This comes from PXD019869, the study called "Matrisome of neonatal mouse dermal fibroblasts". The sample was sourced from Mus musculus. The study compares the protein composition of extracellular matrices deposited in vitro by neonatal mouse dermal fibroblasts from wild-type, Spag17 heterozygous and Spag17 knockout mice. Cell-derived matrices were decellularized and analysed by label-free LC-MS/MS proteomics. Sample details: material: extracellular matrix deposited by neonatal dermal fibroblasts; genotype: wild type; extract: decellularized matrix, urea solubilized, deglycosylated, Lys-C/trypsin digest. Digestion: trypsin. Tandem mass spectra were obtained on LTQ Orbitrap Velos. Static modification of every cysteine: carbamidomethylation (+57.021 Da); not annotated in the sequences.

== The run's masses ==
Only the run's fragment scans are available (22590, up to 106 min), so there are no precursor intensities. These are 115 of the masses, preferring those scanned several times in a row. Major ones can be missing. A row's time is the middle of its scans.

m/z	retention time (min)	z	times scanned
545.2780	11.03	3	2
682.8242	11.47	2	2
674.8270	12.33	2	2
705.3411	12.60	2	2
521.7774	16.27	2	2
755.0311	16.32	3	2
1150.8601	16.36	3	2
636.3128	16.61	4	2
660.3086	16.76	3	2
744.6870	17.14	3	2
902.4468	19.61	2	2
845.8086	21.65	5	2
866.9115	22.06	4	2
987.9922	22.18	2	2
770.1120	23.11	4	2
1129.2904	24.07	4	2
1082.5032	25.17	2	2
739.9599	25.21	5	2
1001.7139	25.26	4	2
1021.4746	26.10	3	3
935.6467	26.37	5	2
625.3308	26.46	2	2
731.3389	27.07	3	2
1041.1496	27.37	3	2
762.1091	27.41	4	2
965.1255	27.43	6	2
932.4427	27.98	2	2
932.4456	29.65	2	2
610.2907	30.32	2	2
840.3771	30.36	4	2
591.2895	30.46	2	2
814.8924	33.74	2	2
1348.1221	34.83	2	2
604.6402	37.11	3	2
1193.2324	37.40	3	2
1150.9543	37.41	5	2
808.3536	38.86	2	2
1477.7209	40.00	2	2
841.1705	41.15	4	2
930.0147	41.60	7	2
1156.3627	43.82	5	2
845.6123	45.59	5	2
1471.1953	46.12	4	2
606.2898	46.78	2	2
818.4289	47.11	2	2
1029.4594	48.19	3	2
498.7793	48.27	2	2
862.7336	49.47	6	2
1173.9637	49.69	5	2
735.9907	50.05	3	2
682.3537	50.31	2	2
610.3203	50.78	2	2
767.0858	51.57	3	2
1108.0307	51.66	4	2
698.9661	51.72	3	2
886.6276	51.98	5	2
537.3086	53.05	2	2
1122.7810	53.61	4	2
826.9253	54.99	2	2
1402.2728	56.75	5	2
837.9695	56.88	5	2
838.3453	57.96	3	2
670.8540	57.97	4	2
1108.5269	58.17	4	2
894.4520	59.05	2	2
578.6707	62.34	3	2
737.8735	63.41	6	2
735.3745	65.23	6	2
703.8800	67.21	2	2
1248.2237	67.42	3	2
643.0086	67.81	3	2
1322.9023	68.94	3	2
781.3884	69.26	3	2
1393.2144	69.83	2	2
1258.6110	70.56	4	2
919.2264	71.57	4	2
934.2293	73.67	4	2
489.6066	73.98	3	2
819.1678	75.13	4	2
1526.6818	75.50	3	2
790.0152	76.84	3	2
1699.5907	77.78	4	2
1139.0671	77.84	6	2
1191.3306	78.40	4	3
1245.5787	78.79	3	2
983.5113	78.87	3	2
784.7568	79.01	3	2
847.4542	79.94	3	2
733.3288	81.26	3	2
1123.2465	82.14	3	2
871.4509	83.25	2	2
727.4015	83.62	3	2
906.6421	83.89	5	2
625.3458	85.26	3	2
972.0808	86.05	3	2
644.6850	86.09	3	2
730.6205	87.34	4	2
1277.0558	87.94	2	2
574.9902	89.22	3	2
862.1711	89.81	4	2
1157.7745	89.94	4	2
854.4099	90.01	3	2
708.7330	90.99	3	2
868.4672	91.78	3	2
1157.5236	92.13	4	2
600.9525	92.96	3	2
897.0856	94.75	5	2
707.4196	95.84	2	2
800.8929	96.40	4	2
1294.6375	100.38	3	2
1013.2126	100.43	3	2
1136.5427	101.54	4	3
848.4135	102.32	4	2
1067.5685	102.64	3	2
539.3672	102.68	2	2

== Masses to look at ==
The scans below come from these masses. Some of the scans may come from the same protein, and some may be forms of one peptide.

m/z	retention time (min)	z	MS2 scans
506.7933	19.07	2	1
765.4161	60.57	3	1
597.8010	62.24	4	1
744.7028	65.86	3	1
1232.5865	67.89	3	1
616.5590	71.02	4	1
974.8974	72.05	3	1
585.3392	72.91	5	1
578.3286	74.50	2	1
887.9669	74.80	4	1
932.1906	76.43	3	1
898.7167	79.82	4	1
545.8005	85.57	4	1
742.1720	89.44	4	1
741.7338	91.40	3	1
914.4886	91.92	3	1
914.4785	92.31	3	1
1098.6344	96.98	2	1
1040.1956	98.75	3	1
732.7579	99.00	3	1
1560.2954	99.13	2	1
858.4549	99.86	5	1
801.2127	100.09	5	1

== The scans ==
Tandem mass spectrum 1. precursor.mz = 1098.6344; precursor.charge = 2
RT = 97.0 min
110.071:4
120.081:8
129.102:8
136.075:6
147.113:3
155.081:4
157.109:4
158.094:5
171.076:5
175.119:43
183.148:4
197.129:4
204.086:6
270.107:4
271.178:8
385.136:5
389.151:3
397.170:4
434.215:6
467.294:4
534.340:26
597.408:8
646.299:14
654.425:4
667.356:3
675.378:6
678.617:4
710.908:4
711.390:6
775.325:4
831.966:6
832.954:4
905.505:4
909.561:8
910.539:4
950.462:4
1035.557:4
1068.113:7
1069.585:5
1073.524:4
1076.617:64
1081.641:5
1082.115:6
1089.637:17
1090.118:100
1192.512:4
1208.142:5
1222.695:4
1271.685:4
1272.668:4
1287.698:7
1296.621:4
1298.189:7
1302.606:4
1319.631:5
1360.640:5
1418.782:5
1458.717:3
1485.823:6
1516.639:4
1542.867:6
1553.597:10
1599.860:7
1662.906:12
ID: RLTLLGGPTPNTGAALEFVLR (high)
Peaks accounted for: [(120.081, "Imm-F"), (155.081, "int GP"), (157.109, "y1-H2O"), (158.094, "y1-NH3"), (175.119, "y1"), (271.178, "y2-NH3"), (467.294, "b4-NH3"), (534.340, "y4"), (597.408, "b5"), (654.425, "b6"), (675.378, "b14++"), (710.908, "b15++"), (831.966, "b17++"), (905.505, "b18++"), (909.561, "b9"), (1076.617, "y10"), (1089.637, "prec-H2O++"), (1090.118, "prec-NH3++"), (1287.698, "y12"), (1485.823, "y14"), (1599.860, "y16"), (1662.906, "b17")]

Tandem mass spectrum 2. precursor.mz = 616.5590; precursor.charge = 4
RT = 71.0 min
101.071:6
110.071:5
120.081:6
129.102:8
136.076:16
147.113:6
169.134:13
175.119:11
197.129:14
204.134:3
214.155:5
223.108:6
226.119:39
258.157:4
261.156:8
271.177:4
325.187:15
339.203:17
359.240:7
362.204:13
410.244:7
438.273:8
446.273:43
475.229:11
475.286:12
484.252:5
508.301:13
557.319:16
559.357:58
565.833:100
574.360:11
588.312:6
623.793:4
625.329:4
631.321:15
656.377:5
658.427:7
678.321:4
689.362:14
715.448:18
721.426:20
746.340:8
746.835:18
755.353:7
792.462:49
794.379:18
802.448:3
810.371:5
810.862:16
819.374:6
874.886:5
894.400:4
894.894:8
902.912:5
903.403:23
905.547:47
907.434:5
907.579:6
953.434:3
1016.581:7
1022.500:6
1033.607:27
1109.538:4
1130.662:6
ID: TRPEFYLN[+0.9840]SHMDQQGVISAIR (fairly high)
Peaks accounted for: [(101.071, "Imm-Q"), (110.071, "Imm-H"), (120.081, "Imm-F"), (136.076, "Imm-Y"), (175.119, "y1"), (258.157, "b2"), (271.177, "y2-NH3"), (359.240, "y3"), (446.273, "y4"), (484.252, "b4"), (559.357, "y5"), (623.793, "b10++"), (631.321, "b5"), (658.427, "y6"), (715.448, "y7"), (746.835, "b12++"), (794.379, "b6"), (810.862, "b13++"), (874.886, "b14++"), (894.400, "b15-H2O++"), (894.894, "b15-NH3++"), (903.403, "b15++"), (1022.500, "b8"), (1109.538, "b9")]

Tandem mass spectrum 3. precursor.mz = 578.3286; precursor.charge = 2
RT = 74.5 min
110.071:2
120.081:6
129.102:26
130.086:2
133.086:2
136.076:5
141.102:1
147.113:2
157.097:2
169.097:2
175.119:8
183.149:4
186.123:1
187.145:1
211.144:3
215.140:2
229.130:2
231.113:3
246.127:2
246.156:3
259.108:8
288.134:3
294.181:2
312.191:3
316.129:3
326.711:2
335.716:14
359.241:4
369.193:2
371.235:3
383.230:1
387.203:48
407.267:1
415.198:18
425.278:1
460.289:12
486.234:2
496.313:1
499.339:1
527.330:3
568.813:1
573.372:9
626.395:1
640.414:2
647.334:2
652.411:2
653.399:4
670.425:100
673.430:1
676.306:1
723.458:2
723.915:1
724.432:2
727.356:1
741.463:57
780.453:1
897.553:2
ID: [-17.0265]-QFGVAPLTIAR (high)
Peaks accounted for: [(120.081, "Imm-F"), (129.102, "int GV-CO"), (141.102, "int AP-CO"), (157.097, "int GV"), (169.097, "int AP"), (175.119, "y1"), (183.149, "int PL-CO"), (187.145, "int LT-CO"), (211.144, "int PL"), (215.140, "int LT"), (229.130, "y2-NH3"), (231.113, "a2"), (246.156, "y2"), (259.108, "b2"), (288.134, "a3"), (294.181, "int PLT-H2O"), (312.191, "int PLT"), (316.129, "b3"), (326.711, "y6-H2O++"), (335.716, "y6++"), (359.241, "y3"), (371.235, "y7++"), (383.230, "int APLT"), (387.203, "a4"), (415.198, "b4"), (425.278, "int PLTI"), (460.289, "y4"), (486.234, "b5"), (496.313, "int PLTIA"), (573.372, "y5"), (652.411, "y6-H2O"), (653.399, "y6-NH3"), (670.425, "y6"), (723.458, "y7-H2O"), (724.432, "y7-NH3"), (741.463, "y7"), (897.553, "y9")]

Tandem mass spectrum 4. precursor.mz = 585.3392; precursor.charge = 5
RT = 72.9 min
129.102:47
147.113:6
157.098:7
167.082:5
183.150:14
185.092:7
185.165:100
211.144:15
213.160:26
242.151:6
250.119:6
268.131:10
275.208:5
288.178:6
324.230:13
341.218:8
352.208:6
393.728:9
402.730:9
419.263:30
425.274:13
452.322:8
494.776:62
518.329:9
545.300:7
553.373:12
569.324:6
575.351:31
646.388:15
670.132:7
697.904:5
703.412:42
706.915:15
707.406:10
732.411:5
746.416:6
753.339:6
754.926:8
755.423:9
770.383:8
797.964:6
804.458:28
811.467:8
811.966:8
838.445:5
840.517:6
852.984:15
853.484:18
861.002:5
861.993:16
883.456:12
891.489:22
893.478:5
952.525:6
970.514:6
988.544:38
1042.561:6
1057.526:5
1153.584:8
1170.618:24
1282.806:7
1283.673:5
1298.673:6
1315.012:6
ID: VIQLNREELSSLKPILTPSTGAGVGSKK (high)
Peaks accounted for: [(129.102, "y1-H2O"), (147.113, "y1"), (157.098, "int GV"), (167.082, "int PS-H2O"), (183.150, "int PI-CO"), (185.092, "int PS"), (185.165, "a2"), (211.144, "int PI"), (213.160, "b2"), (242.151, "int IQ"), (275.208, "y2"), (288.178, "y6++"), (324.230, "int PIL"), (341.218, "b3"), (352.208, "y8++"), (393.728, "y9-H2O++"), (402.730, "y9++"), (419.263, "y4"), (425.274, "int PILT"), (452.322, "int LKPI"), (494.776, "y11++"), (518.329, "y5"), (545.300, "y12++"), (575.351, "y6"), (646.388, "y7"), (697.904, "y15-H2O++"), (703.412, "y8"), (706.915, "y15++"), (804.458, "y9"), (853.484, "b7"), (861.002, "b15++"), (891.489, "y10"), (988.544, "y11")]

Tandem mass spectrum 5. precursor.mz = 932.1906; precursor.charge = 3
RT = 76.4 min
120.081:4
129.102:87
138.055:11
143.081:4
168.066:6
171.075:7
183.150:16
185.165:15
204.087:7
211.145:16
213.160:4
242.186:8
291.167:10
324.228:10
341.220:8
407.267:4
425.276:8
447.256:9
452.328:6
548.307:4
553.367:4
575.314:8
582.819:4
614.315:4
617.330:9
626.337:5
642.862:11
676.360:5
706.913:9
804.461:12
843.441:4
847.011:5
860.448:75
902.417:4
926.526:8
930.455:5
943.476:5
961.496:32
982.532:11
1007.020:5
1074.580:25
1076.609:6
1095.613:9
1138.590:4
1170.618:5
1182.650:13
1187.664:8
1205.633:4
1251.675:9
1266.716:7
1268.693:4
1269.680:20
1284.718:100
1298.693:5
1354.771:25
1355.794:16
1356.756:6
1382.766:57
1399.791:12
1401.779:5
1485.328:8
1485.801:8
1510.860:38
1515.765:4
Compared with scan 4, the neutral mass is about 128.11 Da lighter. Recurring here: scan 4's b2 and b3. Shifted by that mass, divided by the ion's charge: scan 4's y8 to 575.314 (y7 here), y9 to 676.360 (y8 here), y11 to 860.448 (y10 here), y15++ to 642.862 (y14++ here).
ID: VIQLNREELSSLKPILTPSTGAGVGSK (high)
Peaks accounted for: [(129.102, "y1-H2O"), (183.150, "int PI-CO"), (185.165, "a2"), (211.145, "int PI"), (213.160, "b2"), (242.186, "int LK"), (291.167, "y3"), (324.228, "int PIL"), (341.220, "b3"), (425.276, "int PILT"), (447.256, "y5"), (548.307, "b9++"), (575.314, "y7"), (582.819, "b10-H2O++"), (626.337, "b11-H2O++"), (642.862, "y14++"), (676.360, "y8"), (706.913, "y15++"), (804.461, "b14++"), (860.448, "y10"), (926.526, "prec-NH3+++"), (961.496, "y11"), (982.532, "b8"), (1074.580, "y12"), (1095.613, "b9"), (1182.650, "b10"), (1187.664, "y13"), (1251.675, "b11-H2O"), (1266.716, "y14-H2O"), (1269.680, "b11"), (1284.718, "y14"), (1354.771, "a12"), (1382.766, "b12"), (1510.860, "b13")]

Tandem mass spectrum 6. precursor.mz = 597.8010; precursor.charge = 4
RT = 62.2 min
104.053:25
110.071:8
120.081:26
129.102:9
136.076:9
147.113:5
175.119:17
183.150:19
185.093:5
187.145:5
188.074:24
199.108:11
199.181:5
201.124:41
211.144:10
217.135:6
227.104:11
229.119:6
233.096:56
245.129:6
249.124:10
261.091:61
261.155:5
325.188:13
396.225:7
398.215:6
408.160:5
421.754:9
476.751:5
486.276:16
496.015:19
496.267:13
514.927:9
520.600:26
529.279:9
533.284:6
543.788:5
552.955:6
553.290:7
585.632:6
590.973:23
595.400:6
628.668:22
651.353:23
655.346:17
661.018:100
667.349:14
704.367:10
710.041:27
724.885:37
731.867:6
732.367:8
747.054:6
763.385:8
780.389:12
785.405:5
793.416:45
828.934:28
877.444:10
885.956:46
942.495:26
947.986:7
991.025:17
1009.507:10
ID: MEFPLNAHFSKDEVQNAVRR (high)
Peaks accounted for: [(104.053, "Imm-M"), (110.071, "Imm-H"), (120.081, "Imm-F"), (175.119, "y1"), (183.150, "int PL-CO"), (201.124, "int EV-CO"), (211.144, "int PL"), (217.135, "int FP-CO"), (229.119, "int EV"), (233.096, "a2"), (245.129, "int FP"), (261.091, "b2"), (325.188, "int PLN"), (396.225, "int PLNA"), (408.160, "b3"), (421.754, "y7++"), (486.276, "y8++"), (496.015, "y17++++"), (496.267, "y17++++ iso1"), (529.279, "y13+++"), (533.284, "int PLNAH"), (543.788, "y9++"), (552.955, "y14+++"), (553.290, "y14+++ iso1"), (590.973, "y15+++"), (628.668, "y16+++"), (651.353, "y11++"), (661.018, "y17+++"), (710.041, "y18+++"), (724.885, "y12++"), (793.416, "y13++"), (828.934, "y14++"), (877.444, "y15-NH3++"), (885.956, "y15++"), (942.495, "y16++"), (991.025, "y17++")]

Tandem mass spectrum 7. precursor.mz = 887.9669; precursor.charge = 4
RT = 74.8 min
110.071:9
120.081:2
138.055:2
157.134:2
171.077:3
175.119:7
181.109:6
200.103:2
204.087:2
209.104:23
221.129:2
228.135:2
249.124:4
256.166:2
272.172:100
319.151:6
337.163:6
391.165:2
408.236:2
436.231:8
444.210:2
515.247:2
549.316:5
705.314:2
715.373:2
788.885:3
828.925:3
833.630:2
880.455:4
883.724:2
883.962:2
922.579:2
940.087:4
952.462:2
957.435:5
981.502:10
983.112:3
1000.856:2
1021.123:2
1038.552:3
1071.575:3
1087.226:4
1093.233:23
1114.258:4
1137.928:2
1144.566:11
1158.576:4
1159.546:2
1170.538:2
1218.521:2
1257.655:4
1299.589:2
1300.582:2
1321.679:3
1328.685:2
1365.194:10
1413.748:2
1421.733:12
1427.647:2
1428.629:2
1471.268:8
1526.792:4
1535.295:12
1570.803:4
ID: HAQVISSSGIVSLGIGDRNIDRTDLQTITNDPR (fairly high)
Peaks accounted for: [(110.071, "Imm-H"), (175.119, "y1"), (181.109, "a2"), (200.103, "int AQ"), (209.104, "b2"), (228.135, "int QV"), (272.172, "y2"), (319.151, "b3-H2O"), (337.163, "b3"), (408.236, "a4"), (436.231, "b4"), (444.210, "int ITND"), (549.316, "b5"), (715.373, "y6"), (1000.856, "y28+++"), (1038.552, "y29+++"), (1071.575, "y30+++"), (1093.233, "b31+++"), (1114.258, "y31+++"), (1137.928, "y32+++"), (1413.748, "y26++")]

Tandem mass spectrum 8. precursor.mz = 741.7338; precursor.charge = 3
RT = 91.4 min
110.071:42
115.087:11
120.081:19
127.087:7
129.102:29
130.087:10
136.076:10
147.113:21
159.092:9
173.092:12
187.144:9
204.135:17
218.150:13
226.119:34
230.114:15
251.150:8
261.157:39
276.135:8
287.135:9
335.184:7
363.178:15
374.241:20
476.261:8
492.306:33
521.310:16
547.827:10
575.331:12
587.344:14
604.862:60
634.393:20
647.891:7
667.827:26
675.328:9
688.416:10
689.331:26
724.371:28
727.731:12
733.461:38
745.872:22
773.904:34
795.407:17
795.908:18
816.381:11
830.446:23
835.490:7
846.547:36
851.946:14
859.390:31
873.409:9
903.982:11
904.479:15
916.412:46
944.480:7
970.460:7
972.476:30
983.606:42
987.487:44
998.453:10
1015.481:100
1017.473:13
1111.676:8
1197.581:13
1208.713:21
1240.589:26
ID: [+43.0058]-SAGSRIEDGVPQHLVLFLGGK (low)
Peaks accounted for: [(110.071, "Imm-H"), (120.081, "Imm-F"), (129.102, "y1-H2O"), (130.087, "y1-NH3"), (147.113, "y1"), (204.135, "y2"), (226.119, "int PQ"), (251.150, "int HL"), (261.157, "y3"), (363.178, "int PQH"), (374.241, "y4"), (476.261, "int PQHL"), (492.306, "y9++"), (521.310, "y5"), (547.827, "y10-NH3++"), (575.331, "int PQHLV"), (604.862, "y11++"), (634.393, "y6"), (688.416, "int PQHLVL"), (689.331, "b13++"), (733.461, "y7"), (745.872, "b14++"), (795.407, "b15++"), (795.908, "b15++ iso1"), (846.547, "y8"), (851.946, "b16++"), (859.390, "b8"), (916.412, "b9"), (983.606, "y9"), (987.487, "a10"), (998.453, "b10-NH3"), (1015.481, "b10"), (1208.713, "y11"), (1240.589, "b12")]

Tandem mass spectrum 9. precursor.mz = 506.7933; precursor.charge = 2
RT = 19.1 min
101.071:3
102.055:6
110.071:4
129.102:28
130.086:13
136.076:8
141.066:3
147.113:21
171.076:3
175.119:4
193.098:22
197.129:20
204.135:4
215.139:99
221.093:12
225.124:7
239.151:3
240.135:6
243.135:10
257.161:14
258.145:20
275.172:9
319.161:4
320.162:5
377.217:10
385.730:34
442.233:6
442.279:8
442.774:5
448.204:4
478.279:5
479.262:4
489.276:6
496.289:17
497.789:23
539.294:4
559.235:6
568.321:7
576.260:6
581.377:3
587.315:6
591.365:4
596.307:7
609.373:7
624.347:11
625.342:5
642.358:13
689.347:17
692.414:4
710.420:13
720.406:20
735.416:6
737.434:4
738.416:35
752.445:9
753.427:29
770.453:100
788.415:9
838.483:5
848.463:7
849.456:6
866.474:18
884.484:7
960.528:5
ID: ELPRLEQK (high)
Peaks accounted for: [(101.071, "Imm-Q"), (102.055, "a1"), (129.102, "y1-H2O"), (130.086, "y1-NH3"), (147.113, "y1"), (215.139, "a2"), (225.124, "b2-H2O"), (240.135, "b4-NH3++"), (243.135, "b2"), (257.161, "y2-H2O"), (258.145, "y2-NH3"), (275.172, "y2"), (377.217, "y6-NH3++"), (385.730, "y6++"), (478.279, "b4-H2O"), (479.262, "b4-NH3"), (496.289, "b4"), (497.789, "prec-H2O++"), (581.377, "a5"), (591.365, "b5-H2O"), (609.373, "b5"), (624.347, "int PRLEQ"), (710.420, "a6"), (720.406, "b6-H2O"), (738.416, "b6"), (752.445, "y6-H2O"), (753.427, "y6-NH3"), (770.453, "y6"), (838.483, "a7"), (848.463, "b7-H2O"), (849.456, "b7-NH3"), (866.474, "b7")]

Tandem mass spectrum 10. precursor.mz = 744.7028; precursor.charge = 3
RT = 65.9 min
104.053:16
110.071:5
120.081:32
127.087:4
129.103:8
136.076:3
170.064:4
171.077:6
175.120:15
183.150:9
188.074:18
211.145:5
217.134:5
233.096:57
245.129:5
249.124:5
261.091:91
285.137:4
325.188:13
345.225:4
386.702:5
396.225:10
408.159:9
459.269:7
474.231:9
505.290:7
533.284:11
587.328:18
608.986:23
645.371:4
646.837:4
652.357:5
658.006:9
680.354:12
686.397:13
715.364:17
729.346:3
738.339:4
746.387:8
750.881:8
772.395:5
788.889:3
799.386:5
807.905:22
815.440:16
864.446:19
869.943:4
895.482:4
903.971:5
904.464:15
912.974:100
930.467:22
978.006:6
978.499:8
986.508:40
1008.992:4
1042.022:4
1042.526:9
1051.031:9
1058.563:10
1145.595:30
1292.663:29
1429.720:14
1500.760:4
Compared with scan 6, this peptide measures about 156.09 Da lighter. Shared peaks include that scan's b2, b3 and y1. Shifted by that mass, divided by the ion's charge: scan 6's y12++ to 646.837 (y11++ here), y13++ to 715.364 (y12++ here), y14++ to 750.881 (y13++ here), y15++ to 807.905 (y14++ here), y16++ to 864.446 (y15++ here).
ID: MEFPLNAHFSKDEVQNAVR (high)
Peaks accounted for: [(104.053, "Imm-M"), (110.071, "Imm-H"), (120.081, "Imm-F"), (175.120, "y1"), (183.150, "int PL-CO"), (211.145, "int PL"), (217.134, "int FP-CO"), (233.096, "a2"), (245.129, "int FP"), (261.091, "b2"), (285.137, "int HF"), (325.188, "int PLN"), (345.225, "y3"), (396.225, "int PLNA"), (408.159, "b3"), (459.269, "y4"), (533.284, "int PLNAH"), (587.328, "y5"), (608.986, "y16+++"), (646.837, "y11++"), (658.006, "y17+++"), (680.354, "int PLNAHF"), (686.397, "y6"), (715.364, "y12++"), (750.881, "y13++"), (799.386, "y14-NH3++"), (807.905, "y14++"), (815.440, "y7"), (864.446, "y15++"), (903.971, "y16-H2O++"), (904.464, "y16-NH3++"), (912.974, "y16++"), (930.467, "y8"), (986.508, "y17++"), (1042.022, "y18-H2O++"), (1042.526, "y18-NH3++"), (1051.031, "y18++"), (1058.563, "y9"), (1145.595, "y10"), (1292.663, "y11"), (1429.720, "y12"), (1500.760, "y13")]

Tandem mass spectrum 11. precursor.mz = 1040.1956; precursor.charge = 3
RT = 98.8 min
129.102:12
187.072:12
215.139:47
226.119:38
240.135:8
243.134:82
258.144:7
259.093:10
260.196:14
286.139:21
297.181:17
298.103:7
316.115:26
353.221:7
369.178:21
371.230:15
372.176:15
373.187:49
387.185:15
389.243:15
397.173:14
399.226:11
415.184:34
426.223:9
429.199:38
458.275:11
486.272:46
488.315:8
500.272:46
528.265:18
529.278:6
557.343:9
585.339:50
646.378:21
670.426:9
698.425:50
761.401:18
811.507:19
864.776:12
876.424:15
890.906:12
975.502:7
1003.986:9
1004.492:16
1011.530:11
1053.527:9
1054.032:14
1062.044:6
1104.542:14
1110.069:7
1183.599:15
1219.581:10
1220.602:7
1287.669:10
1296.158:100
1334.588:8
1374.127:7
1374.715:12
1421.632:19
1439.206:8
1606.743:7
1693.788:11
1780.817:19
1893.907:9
ID: IEEGVPQFLVLISSGKSDDEVDDSAVELK (high)
Peaks accounted for: [(129.102, "y1-H2O"), (187.072, "int EG"), (215.139, "a2"), (226.119, "int PQ"), (240.135, "int SAV-H2O"), (243.134, "b2"), (258.144, "int SAV"), (259.093, "int EE"), (260.196, "y2"), (286.139, "int EGV"), (298.103, "int EEG-H2O"), (316.115, "int EEG"), (371.230, "y3-H2O"), (372.176, "b3"), (373.187, "int PQF"), (387.185, "int SAVE"), (389.243, "y3"), (415.184, "int EEGV"), (429.199, "b4"), (486.272, "int PQFL"), (488.315, "y4"), (500.272, "a5"), (528.265, "b5"), (585.339, "int PQFLV"), (646.378, "y6"), (698.425, "int PQFLVL"), (761.401, "y7"), (876.424, "y8"), (890.906, "y17++"), (975.502, "y9"), (1003.986, "y19++"), (1004.492, "y19++ iso1"), (1053.527, "y20++"), (1054.032, "y20++ iso1"), (1104.542, "y10"), (1110.069, "y21++"), (1183.599, "y22++"), (1219.581, "y11"), (1296.158, "y24++"), (1334.588, "y12"), (1421.632, "y13"), (1606.743, "y15"), (1693.788, "y16"), (1780.817, "y17"), (1893.907, "y18")]

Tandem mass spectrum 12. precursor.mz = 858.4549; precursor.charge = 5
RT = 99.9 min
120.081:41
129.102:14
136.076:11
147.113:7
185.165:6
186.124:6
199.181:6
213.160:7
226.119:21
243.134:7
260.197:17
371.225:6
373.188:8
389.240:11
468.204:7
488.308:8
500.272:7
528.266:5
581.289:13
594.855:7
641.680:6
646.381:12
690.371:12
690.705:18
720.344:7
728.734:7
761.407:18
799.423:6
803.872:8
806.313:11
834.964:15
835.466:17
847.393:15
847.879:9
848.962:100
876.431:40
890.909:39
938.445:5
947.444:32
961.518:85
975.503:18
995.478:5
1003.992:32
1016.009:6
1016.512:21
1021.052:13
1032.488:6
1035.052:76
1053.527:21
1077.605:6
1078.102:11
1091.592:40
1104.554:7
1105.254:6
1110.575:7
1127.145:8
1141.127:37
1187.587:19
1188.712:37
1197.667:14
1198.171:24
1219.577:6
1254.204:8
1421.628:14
ID: NIFQRPLGSRIEEGVPQFLVLISSGKSDDEVDDSAVELK picked at isotope +1 (high)
Peaks accounted for: [(120.081, "Imm-F"), (129.102, "y1-H2O"), (147.113, "y1"), (185.165, "int LV-CO"), (186.124, "int GK"), (213.160, "int LV"), (226.119, "int PQ"), (243.134, "int IE"), (260.197, "y2"), (371.225, "y3-H2O"), (373.188, "int PQF"), (389.240, "y3"), (488.308, "y4"), (646.381, "y6"), (690.371, "b18+++"), (690.705, "b18+++ iso1"), (761.407, "y7"), (799.423, "b14++"), (803.872, "y15++"), (847.393, "y16++"), (848.962, "b15++"), (876.431, "y8"), (890.909, "y17++"), (938.445, "y18-H2O++"), (947.444, "y18++"), (961.518, "b17++"), (975.503, "y9"), (995.478, "y19-NH3++"), (1003.992, "y19++"), (1035.052, "b18++"), (1053.527, "y20++"), (1091.592, "b19++"), (1104.554, "y10"), (1141.127, "b20++"), (1197.667, "b21++"), (1198.171, "b21++ iso1"), (1219.577, "y11"), (1254.204, "b22++"), (1421.628, "y13")]

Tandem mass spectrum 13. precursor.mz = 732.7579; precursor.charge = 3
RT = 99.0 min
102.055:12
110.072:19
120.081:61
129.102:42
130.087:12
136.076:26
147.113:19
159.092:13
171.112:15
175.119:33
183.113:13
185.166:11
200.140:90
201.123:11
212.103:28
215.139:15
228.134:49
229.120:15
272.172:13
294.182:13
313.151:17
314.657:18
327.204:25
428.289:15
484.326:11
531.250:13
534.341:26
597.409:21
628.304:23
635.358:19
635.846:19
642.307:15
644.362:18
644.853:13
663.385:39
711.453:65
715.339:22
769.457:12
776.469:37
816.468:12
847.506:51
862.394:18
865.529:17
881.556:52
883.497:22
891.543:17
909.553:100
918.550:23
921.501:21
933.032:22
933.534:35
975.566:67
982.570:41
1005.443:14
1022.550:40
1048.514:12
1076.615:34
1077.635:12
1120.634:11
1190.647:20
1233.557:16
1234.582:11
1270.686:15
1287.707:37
Same neutral mass as scan 1, in a different charge state, but 2 min later. The peaks in common include that scan's b5, b9, y1, y4, y10 and y12.
ID: RLTLLGGPTPNTGAALEFVLR (high)
Peaks accounted for: [(102.055, "Imm-E"), (120.081, "Imm-F"), (171.112, "int LG"), (175.119, "y1"), (212.103, "int PN"), (215.139, "int LT"), (228.134, "int LGG"), (313.151, "int TPN"), (484.326, "b4"), (534.341, "y4"), (597.409, "b5"), (635.358, "y12-H2O++"), (635.846, "y12-NH3++"), (644.362, "y12++"), (663.385, "y5"), (711.453, "b7"), (776.469, "y6"), (847.506, "y7"), (881.556, "a9"), (891.543, "b9-H2O"), (909.553, "b9"), (918.550, "y8"), (975.566, "y9"), (1076.615, "y10"), (1190.647, "y11"), (1270.686, "y12-NH3"), (1287.707, "y12")]

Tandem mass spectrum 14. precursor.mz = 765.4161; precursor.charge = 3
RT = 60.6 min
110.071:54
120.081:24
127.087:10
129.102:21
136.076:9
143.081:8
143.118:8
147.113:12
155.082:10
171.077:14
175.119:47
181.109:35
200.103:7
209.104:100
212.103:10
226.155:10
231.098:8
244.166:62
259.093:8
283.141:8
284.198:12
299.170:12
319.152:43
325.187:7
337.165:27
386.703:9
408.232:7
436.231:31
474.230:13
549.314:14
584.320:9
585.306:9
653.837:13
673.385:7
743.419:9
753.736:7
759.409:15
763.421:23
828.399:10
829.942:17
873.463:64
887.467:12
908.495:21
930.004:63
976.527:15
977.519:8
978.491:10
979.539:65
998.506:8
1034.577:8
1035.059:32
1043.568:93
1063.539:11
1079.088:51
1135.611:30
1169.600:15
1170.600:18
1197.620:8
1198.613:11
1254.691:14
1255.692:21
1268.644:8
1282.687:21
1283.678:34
Against scan 7, this peptide measures about 1254.61 Da lighter. The peaks in common include that scan's b2, b3, b4, b5 and y1.
ID: HAQVISSSGIVSLGIGDRNIDR (fairly high)
Peaks accounted for: [(110.071, "Imm-H"), (175.119, "y1"), (181.109, "a2"), (200.103, "int AQ"), (209.104, "b2"), (284.198, "int LGI"), (299.170, "int AQV"), (319.152, "b3-H2O"), (337.165, "b3"), (436.231, "b4"), (549.314, "b5"), (759.409, "prec-H2O+++"), (828.399, "y7-NH3"), (829.942, "y16++"), (873.463, "y17++"), (930.004, "y18++"), (979.539, "y19++"), (998.506, "y9-NH3"), (1035.059, "y20-NH3++"), (1043.568, "y20++"), (1079.088, "y21++"), (1198.613, "y11-NH3")]

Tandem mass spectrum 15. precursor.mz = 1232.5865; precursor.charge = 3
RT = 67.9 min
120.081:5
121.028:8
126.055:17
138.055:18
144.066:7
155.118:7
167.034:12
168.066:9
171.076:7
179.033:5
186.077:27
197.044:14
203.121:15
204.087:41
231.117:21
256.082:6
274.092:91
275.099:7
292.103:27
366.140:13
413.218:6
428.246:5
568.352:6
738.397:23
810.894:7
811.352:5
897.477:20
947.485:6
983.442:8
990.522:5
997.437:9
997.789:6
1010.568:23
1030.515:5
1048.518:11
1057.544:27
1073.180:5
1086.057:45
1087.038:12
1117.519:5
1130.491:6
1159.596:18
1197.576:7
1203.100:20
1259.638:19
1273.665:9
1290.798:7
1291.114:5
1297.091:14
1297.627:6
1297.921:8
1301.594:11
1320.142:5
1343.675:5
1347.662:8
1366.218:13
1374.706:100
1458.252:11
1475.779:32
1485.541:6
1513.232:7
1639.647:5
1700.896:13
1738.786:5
ID: not identified

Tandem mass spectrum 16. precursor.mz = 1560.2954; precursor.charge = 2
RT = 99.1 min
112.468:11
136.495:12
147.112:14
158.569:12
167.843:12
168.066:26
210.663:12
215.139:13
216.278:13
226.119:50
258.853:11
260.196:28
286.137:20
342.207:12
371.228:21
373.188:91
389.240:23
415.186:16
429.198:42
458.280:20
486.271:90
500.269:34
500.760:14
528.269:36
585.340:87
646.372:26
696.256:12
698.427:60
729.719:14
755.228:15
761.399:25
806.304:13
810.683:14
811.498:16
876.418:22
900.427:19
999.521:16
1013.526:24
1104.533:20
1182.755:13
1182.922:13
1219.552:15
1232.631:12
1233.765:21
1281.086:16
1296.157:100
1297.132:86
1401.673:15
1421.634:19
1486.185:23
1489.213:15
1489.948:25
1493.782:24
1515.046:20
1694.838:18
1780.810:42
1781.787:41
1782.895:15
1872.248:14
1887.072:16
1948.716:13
ID: IEEGVPQFLVLISSGKSDDEVDDSAVELK picked at isotope +1 (fairly high)
Peaks accounted for: [(147.112, "y1"), (215.139, "a2"), (260.196, "y2"), (286.137, "int EGV"), (371.228, "y3-H2O"), (373.188, "int PQF"), (389.240, "y3"), (429.198, "b4"), (486.271, "int PQFL"), (500.269, "a5"), (528.269, "b5"), (585.340, "int PQFLV"), (646.372, "y6"), (761.399, "y7"), (876.418, "y8"), (999.521, "b19-NH3++"), (1013.526, "b9"), (1104.533, "y10"), (1219.552, "y11"), (1296.157, "y24++"), (1421.634, "y13"), (1780.810, "y17")]

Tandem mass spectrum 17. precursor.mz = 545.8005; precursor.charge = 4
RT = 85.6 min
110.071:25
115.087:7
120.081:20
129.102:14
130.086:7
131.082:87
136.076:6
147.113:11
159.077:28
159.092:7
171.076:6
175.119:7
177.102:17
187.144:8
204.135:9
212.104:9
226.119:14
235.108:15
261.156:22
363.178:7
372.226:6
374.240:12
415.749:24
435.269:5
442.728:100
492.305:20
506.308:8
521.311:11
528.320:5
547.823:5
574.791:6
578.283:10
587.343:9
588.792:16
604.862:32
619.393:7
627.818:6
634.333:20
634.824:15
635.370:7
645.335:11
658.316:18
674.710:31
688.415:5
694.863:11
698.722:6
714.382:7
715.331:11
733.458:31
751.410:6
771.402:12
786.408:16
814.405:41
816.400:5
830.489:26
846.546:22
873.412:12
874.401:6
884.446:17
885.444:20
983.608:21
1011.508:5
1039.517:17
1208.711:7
ID: SAGSRIEDGVPQHLVLFLGGK (high)
Peaks accounted for: [(110.071, "Imm-H"), (120.081, "Imm-F"), (129.102, "y1-H2O"), (130.086, "y1-NH3"), (131.082, "y3++"), (147.113, "y1"), (159.077, "b2"), (204.135, "y2"), (226.119, "int PQ"), (261.156, "y3"), (363.178, "int PQH"), (374.240, "y4"), (492.305, "y9++"), (521.311, "y5"), (547.823, "y10-NH3++"), (604.862, "y11++"), (674.710, "y19+++"), (688.415, "int PQHLVL"), (733.458, "y7"), (846.546, "y8"), (873.412, "b9"), (983.608, "y9"), (1208.711, "y11")]

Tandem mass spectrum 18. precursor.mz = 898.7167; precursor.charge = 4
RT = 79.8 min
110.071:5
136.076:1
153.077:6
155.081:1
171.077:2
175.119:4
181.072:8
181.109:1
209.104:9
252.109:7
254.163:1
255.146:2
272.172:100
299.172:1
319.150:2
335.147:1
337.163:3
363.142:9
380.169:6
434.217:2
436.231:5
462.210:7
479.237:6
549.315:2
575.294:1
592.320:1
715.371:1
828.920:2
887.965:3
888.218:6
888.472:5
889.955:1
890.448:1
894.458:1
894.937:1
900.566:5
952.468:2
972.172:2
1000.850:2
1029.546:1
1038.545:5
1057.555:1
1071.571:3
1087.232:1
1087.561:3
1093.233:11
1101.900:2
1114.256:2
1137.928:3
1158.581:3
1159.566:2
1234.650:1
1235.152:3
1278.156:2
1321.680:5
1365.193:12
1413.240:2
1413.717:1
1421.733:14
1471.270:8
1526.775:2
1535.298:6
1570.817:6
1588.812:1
ID: [+43.0058]-HAQVISSSGIVSLGIGDRNIDRTDLQTITNDPR (low)
Peaks accounted for: [(110.071, "Imm-H"), (153.077, "a1"), (175.119, "y1"), (181.072, "b1"), (252.109, "b2"), (254.163, "y2-H2O"), (255.146, "y2-NH3"), (272.172, "y2"), (299.172, "int AQV"), (363.142, "b3-NH3"), (380.169, "b3"), (462.210, "b4-NH3"), (479.237, "b4"), (575.294, "b5-NH3"), (592.320, "b5"), (715.371, "y6"), (894.458, "prec-NH3++++"), (1000.850, "y28+++"), (1038.545, "y29+++"), (1057.555, "y9"), (1071.571, "y30+++"), (1114.256, "y31+++"), (1137.928, "y32+++"), (1526.775, "y13-H2O")]

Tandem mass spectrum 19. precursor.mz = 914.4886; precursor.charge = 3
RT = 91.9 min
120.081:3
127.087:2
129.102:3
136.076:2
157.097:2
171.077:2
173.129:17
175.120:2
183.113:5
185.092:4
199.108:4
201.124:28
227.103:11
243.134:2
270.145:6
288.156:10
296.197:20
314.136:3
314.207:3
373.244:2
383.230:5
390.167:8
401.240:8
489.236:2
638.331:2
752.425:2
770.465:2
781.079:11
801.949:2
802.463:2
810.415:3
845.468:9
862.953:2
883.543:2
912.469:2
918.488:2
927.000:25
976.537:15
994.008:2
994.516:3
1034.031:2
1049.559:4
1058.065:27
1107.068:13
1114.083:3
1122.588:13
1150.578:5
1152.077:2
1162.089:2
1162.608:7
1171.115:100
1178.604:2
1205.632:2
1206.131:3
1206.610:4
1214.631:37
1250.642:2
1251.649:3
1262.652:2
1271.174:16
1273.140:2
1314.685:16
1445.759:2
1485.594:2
ID: ISLSPEYVYSVSTFRELPRLEQK (high)
Peaks accounted for: [(120.081, "Imm-F"), (129.102, "y1-H2O"), (136.076, "Imm-Y"), (157.097, "int SP-CO"), (173.129, "a2"), (183.113, "b2-H2O"), (185.092, "int SP"), (199.108, "int PE-CO"), (201.124, "b2"), (227.103, "int PE"), (243.134, "int EL"), (270.145, "int SLS-H2O"), (288.156, "int SLS"), (296.197, "b3-H2O"), (314.136, "int SPE"), (314.207, "b3"), (373.244, "a4"), (383.230, "b4-H2O"), (390.167, "int PEY"), (401.240, "b4"), (489.236, "int PEYV"), (752.425, "y12++"), (801.949, "y13++"), (845.468, "y14++"), (883.543, "y7"), (918.488, "y15-NH3++"), (927.000, "y15++"), (976.537, "y16++"), (1049.559, "y17-NH3++"), (1058.065, "y17++"), (1114.083, "y18-NH3++"), (1122.588, "y18++"), (1162.608, "y19-NH3++"), (1171.115, "y19++"), (1205.632, "y20-H2O++"), (1206.131, "y20-H2O++ iso1"), (1214.631, "y20++"), (1262.652, "y21-NH3++"), (1271.174, "y21++"), (1314.685, "y22++")]

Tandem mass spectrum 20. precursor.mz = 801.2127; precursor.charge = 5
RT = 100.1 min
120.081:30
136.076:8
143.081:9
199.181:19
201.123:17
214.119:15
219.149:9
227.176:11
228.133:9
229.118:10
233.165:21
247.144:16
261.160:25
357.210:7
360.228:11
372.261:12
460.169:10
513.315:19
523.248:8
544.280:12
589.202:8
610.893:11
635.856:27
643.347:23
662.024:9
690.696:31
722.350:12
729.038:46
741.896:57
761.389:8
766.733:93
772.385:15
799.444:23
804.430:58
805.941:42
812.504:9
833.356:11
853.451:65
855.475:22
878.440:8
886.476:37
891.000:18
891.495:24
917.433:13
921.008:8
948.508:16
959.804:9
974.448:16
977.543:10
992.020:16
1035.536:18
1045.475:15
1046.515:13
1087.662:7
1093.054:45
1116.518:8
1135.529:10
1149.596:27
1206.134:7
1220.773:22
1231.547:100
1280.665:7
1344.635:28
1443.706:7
ID: YPPSVVESDAADIVFLIDSSDAVKPDGIAHIRDFVSR picked at isotope +1 (medium) / PYPSVVESDAADIVFLIDSSDAVKPDGIAHIRDFVSR picked at isotope +1 (very low)
These differ by one swap of neighbours.
Fragments explained for the leading candidate: [(120.081, "Imm-F"), (136.076, "Imm-Y"), (143.081, "int AA"), (199.181, "int LI-CO"), (201.123, "int VE-CO"), (219.149, "int VF-CO"), (227.176, "int LI"), (229.118, "int VE"), (233.165, "int FL-CO"), (247.144, "int VF"), (261.160, "int FL"), (360.228, "int IVF"), (544.280, "b5"), (635.856, "y11++"), (643.347, "b6"), (690.696, "y19+++"), (729.038, "y20+++"), (741.896, "y13++"), (766.733, "y21+++"), (772.385, "b7"), (804.430, "y22+++"), (805.941, "y14++"), (853.451, "y23+++"), (855.475, "y15++"), (886.476, "y24+++"), (891.000, "y16++"), (891.495, "y16++ iso1"), (948.508, "y17++"), (974.448, "b9"), (992.020, "y18++"), (1035.536, "y19++"), (1045.475, "b10"), (1093.054, "y20++"), (1116.518, "b11"), (1149.596, "y21++"), (1206.134, "y22++"), (1231.547, "b12"), (1344.635, "b13"), (1443.706, "b14")]

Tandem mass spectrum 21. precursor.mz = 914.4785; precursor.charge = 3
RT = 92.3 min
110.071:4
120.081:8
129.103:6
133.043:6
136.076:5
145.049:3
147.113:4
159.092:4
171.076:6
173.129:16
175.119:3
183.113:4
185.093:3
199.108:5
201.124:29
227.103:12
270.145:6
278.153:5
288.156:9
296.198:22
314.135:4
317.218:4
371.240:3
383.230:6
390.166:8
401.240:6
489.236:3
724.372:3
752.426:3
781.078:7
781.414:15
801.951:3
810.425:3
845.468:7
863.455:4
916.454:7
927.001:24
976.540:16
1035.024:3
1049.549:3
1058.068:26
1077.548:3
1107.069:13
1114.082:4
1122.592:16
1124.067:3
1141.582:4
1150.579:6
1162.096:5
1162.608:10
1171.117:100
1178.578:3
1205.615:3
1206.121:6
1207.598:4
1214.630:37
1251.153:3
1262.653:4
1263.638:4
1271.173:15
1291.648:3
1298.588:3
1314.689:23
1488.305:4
The same precursor as scan 19 and at about the same time. The peaks in common include that scan's y15++, y16++, y17++, y18++, y19++, y20++, y21++ and y22++.
ID: ISLSPEYVYSVSTFRELPRLEQK (fairly high)
Peaks accounted for: [(120.081, "Imm-F"), (129.103, "y1-H2O"), (136.076, "Imm-Y"), (147.113, "y1"), (173.129, "a2"), (183.113, "b2-H2O"), (185.093, "int SP"), (199.108, "int PE-CO"), (201.124, "b2"), (227.103, "int PE"), (270.145, "int SLS-H2O"), (288.156, "int SLS"), (296.198, "b3-H2O"), (314.135, "int SPE"), (383.230, "b4-H2O"), (390.166, "int PEY"), (401.240, "b4"), (489.236, "int PEYV"), (752.426, "y12++"), (801.951, "y13++"), (845.468, "y14++"), (927.001, "y15++"), (976.540, "y16++"), (1049.549, "y17-NH3++"), (1058.068, "y17++"), (1114.082, "y18-NH3++"), (1122.592, "y18++"), (1162.608, "y19-NH3++"), (1171.117, "y19++"), (1205.615, "y20-H2O++"), (1206.121, "y20-NH3++"), (1214.630, "y20++"), (1262.653, "y21-NH3++"), (1271.173, "y21++"), (1314.689, "y22++")]

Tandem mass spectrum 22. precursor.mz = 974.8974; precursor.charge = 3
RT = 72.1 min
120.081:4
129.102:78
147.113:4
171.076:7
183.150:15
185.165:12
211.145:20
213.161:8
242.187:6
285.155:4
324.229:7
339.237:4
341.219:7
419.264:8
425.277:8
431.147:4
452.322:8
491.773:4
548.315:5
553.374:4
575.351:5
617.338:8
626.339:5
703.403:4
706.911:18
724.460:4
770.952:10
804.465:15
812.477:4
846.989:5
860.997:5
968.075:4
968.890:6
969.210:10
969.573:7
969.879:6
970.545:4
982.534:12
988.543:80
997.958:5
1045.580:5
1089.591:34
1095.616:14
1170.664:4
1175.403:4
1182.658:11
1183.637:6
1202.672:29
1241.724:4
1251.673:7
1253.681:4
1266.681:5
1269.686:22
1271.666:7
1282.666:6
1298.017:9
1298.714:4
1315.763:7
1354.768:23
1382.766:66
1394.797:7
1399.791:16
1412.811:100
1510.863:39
Same neutral mass as scan 4, at another charge. Shared peaks include that scan's b15++, y1, y4, y6, y8, y9, y11 and y15++.
ID: VIQLNREELSSLKPILTPSTGAGVGSKK (high)
Peaks accounted for: [(129.102, "y1-H2O"), (147.113, "y1"), (183.150, "int PI-CO"), (185.165, "a2"), (211.145, "int PI"), (213.161, "b2"), (242.187, "int LK"), (285.155, "int GAGV"), (324.229, "int PIL"), (341.219, "b3"), (419.264, "y4"), (425.277, "int PILT"), (452.322, "int LKPI"), (491.773, "b8++"), (548.315, "b9++"), (575.351, "y6"), (626.339, "b11-H2O++"), (703.403, "y8"), (706.911, "y15++"), (724.460, "b6"), (770.952, "y16++"), (804.465, "y9"), (860.997, "b15++"), (968.075, "b17++"), (968.890, "prec-H2O+++"), (969.210, "prec-NH3+++"), (970.545, "y11-H2O"), (982.534, "b8"), (988.543, "y11"), (1089.591, "y12"), (1095.616, "b9"), (1182.658, "b10"), (1202.672, "y13"), (1251.673, "b11-H2O"), (1269.686, "b11"), (1298.714, "y14-NH3"), (1315.763, "y14"), (1354.768, "a12"), (1382.766, "b12"), (1394.797, "y15-H2O"), (1412.811, "y15"), (1510.863, "b13")]

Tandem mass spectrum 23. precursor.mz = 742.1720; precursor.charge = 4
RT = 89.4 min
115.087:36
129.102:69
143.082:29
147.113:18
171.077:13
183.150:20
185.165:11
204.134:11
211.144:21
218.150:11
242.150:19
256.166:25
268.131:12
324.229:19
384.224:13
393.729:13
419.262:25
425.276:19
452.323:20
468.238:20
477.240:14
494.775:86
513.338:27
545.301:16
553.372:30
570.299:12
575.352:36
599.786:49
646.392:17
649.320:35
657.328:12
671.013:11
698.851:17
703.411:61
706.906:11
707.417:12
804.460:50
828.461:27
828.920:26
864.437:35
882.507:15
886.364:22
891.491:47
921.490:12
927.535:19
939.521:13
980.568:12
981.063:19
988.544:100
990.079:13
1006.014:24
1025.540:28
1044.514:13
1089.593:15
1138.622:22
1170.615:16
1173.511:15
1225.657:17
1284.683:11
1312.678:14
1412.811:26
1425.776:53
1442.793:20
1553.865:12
Against scan 22, the neutral mass is about 42.99 Da heavier. Recurring here: scan 22's y4, y6, y8, y9, y11, y12, y15 and y15++. Moved by the same mass: scan 22's b8 to 1025.540, b9 to 1138.622, b10 to 1225.657, b11 to 1312.678, b12 to 1425.776.
ID: [+43.0058]-VIQLNREELSSLKPILTPSTGAGVGSKK (fairly high)
Peaks accounted for: [(115.087, "a1"), (129.102, "y1-H2O"), (143.082, "b1"), (147.113, "y1"), (183.150, "int PI-CO"), (211.144, "int PI"), (242.150, "int IQ"), (256.166, "b2"), (324.229, "int PIL"), (384.224, "b3"), (393.729, "y9-H2O++"), (419.262, "y4"), (425.276, "int PILT"), (452.323, "int LKPI"), (494.775, "y11++"), (545.301, "y12++"), (575.352, "y6"), (646.392, "y7"), (703.411, "y8"), (706.906, "y15++"), (804.460, "y9"), (882.507, "b15++"), (891.491, "y10"), (980.568, "b17-H2O++"), (981.063, "b17-NH3++"), (988.544, "y11"), (1025.540, "b8"), (1089.593, "y12"), (1138.622, "b9"), (1225.657, "b10"), (1312.678, "b11"), (1412.811, "y15"), (1425.776, "b12"), (1553.865, "b13")]

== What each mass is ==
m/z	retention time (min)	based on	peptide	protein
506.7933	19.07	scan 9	ELPRLEQK	Col6a3
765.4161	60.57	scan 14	HAQVISSSGIVSLGIGDRNIDR	Col6a3
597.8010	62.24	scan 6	MEFPLNAHFSKDEVQNAVRR	Col6a3
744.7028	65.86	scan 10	MEFPLNAHFSKDEVQNAVR	Col6a3
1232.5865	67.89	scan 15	unlabelled	-
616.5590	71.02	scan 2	TRPEFYLN[+0.9840]SHMDQQGVISAIR	Col6a3
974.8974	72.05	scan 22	VIQLNREELSSLKPILTPSTGAGVGSKK	Col6a3
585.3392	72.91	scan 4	VIQLNREELSSLKPILTPSTGAGVGSKK	Col6a3
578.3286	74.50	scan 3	[-17.0265]-QFGVAPLTIAR	Col6a3
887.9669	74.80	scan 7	HAQVISSSGIVSLGIGDRNIDRTDLQTITNDPR	Col6a3
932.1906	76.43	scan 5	VIQLNREELSSLKPILTPSTGAGVGSK	Col6a3
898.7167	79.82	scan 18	[+43.0058]-HAQVISSSGIVSLGIGDRNIDRTDLQTITNDPR (only a guess)	Col6a3, if the peptide is right
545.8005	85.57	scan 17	SAGSRIEDGVPQHLVLFLGGK	Col6a3
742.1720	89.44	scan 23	[+43.0058]-VIQLNREELSSLKPILTPSTGAGVGSKK	Col6a3
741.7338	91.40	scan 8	[+43.0058]-SAGSRIEDGVPQHLVLFLGGK (uncertain)	Col6a3, if the peptide is right
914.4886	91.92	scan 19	ISLSPEYVYSVSTFRELPRLEQK	Col6a3
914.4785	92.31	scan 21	ISLSPEYVYSVSTFRELPRLEQK	Col6a3
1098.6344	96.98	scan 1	RLTLLGGPTPNTGAALEFVLR	Col6a3
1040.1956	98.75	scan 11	IEEGVPQFLVLISSGKSDDEVDDSAVELK	Col6a3
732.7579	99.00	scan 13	RLTLLGGPTPNTGAALEFVLR	Col6a3
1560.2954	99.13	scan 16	IEEGVPQFLVLISSGKSDDEVDDSAVELK picked at isotope +1	Col6a3
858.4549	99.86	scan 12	NIFQRPLGSRIEEGVPQFLVLISSGKSDDEVDDSAVELK picked at isotope +1	Col6a3
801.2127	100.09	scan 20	YPPSVVESDAADIVFLIDSSDAVKPDGIAHIRDFVSR picked at isotope +1 (uncertain)	Col6a3, if the peptide is right

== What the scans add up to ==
- Scans 1, 2, 3, 4, 5, 6, 7, 9, 10, 11, 12, 13, 14, 16, 17, 19, 21, 22 and 23: 14 peptides of Collagen alpha-3(VI) chain (Col6a3, E9PWQ3). These scans cover residues 1073-1114, 1202-1229, 1279-1298, 1319-1368, 1378-1400, 1528-1548 and 1556-1588 of its 3284 residues. Scans 8, 18 and 20 may belong here too.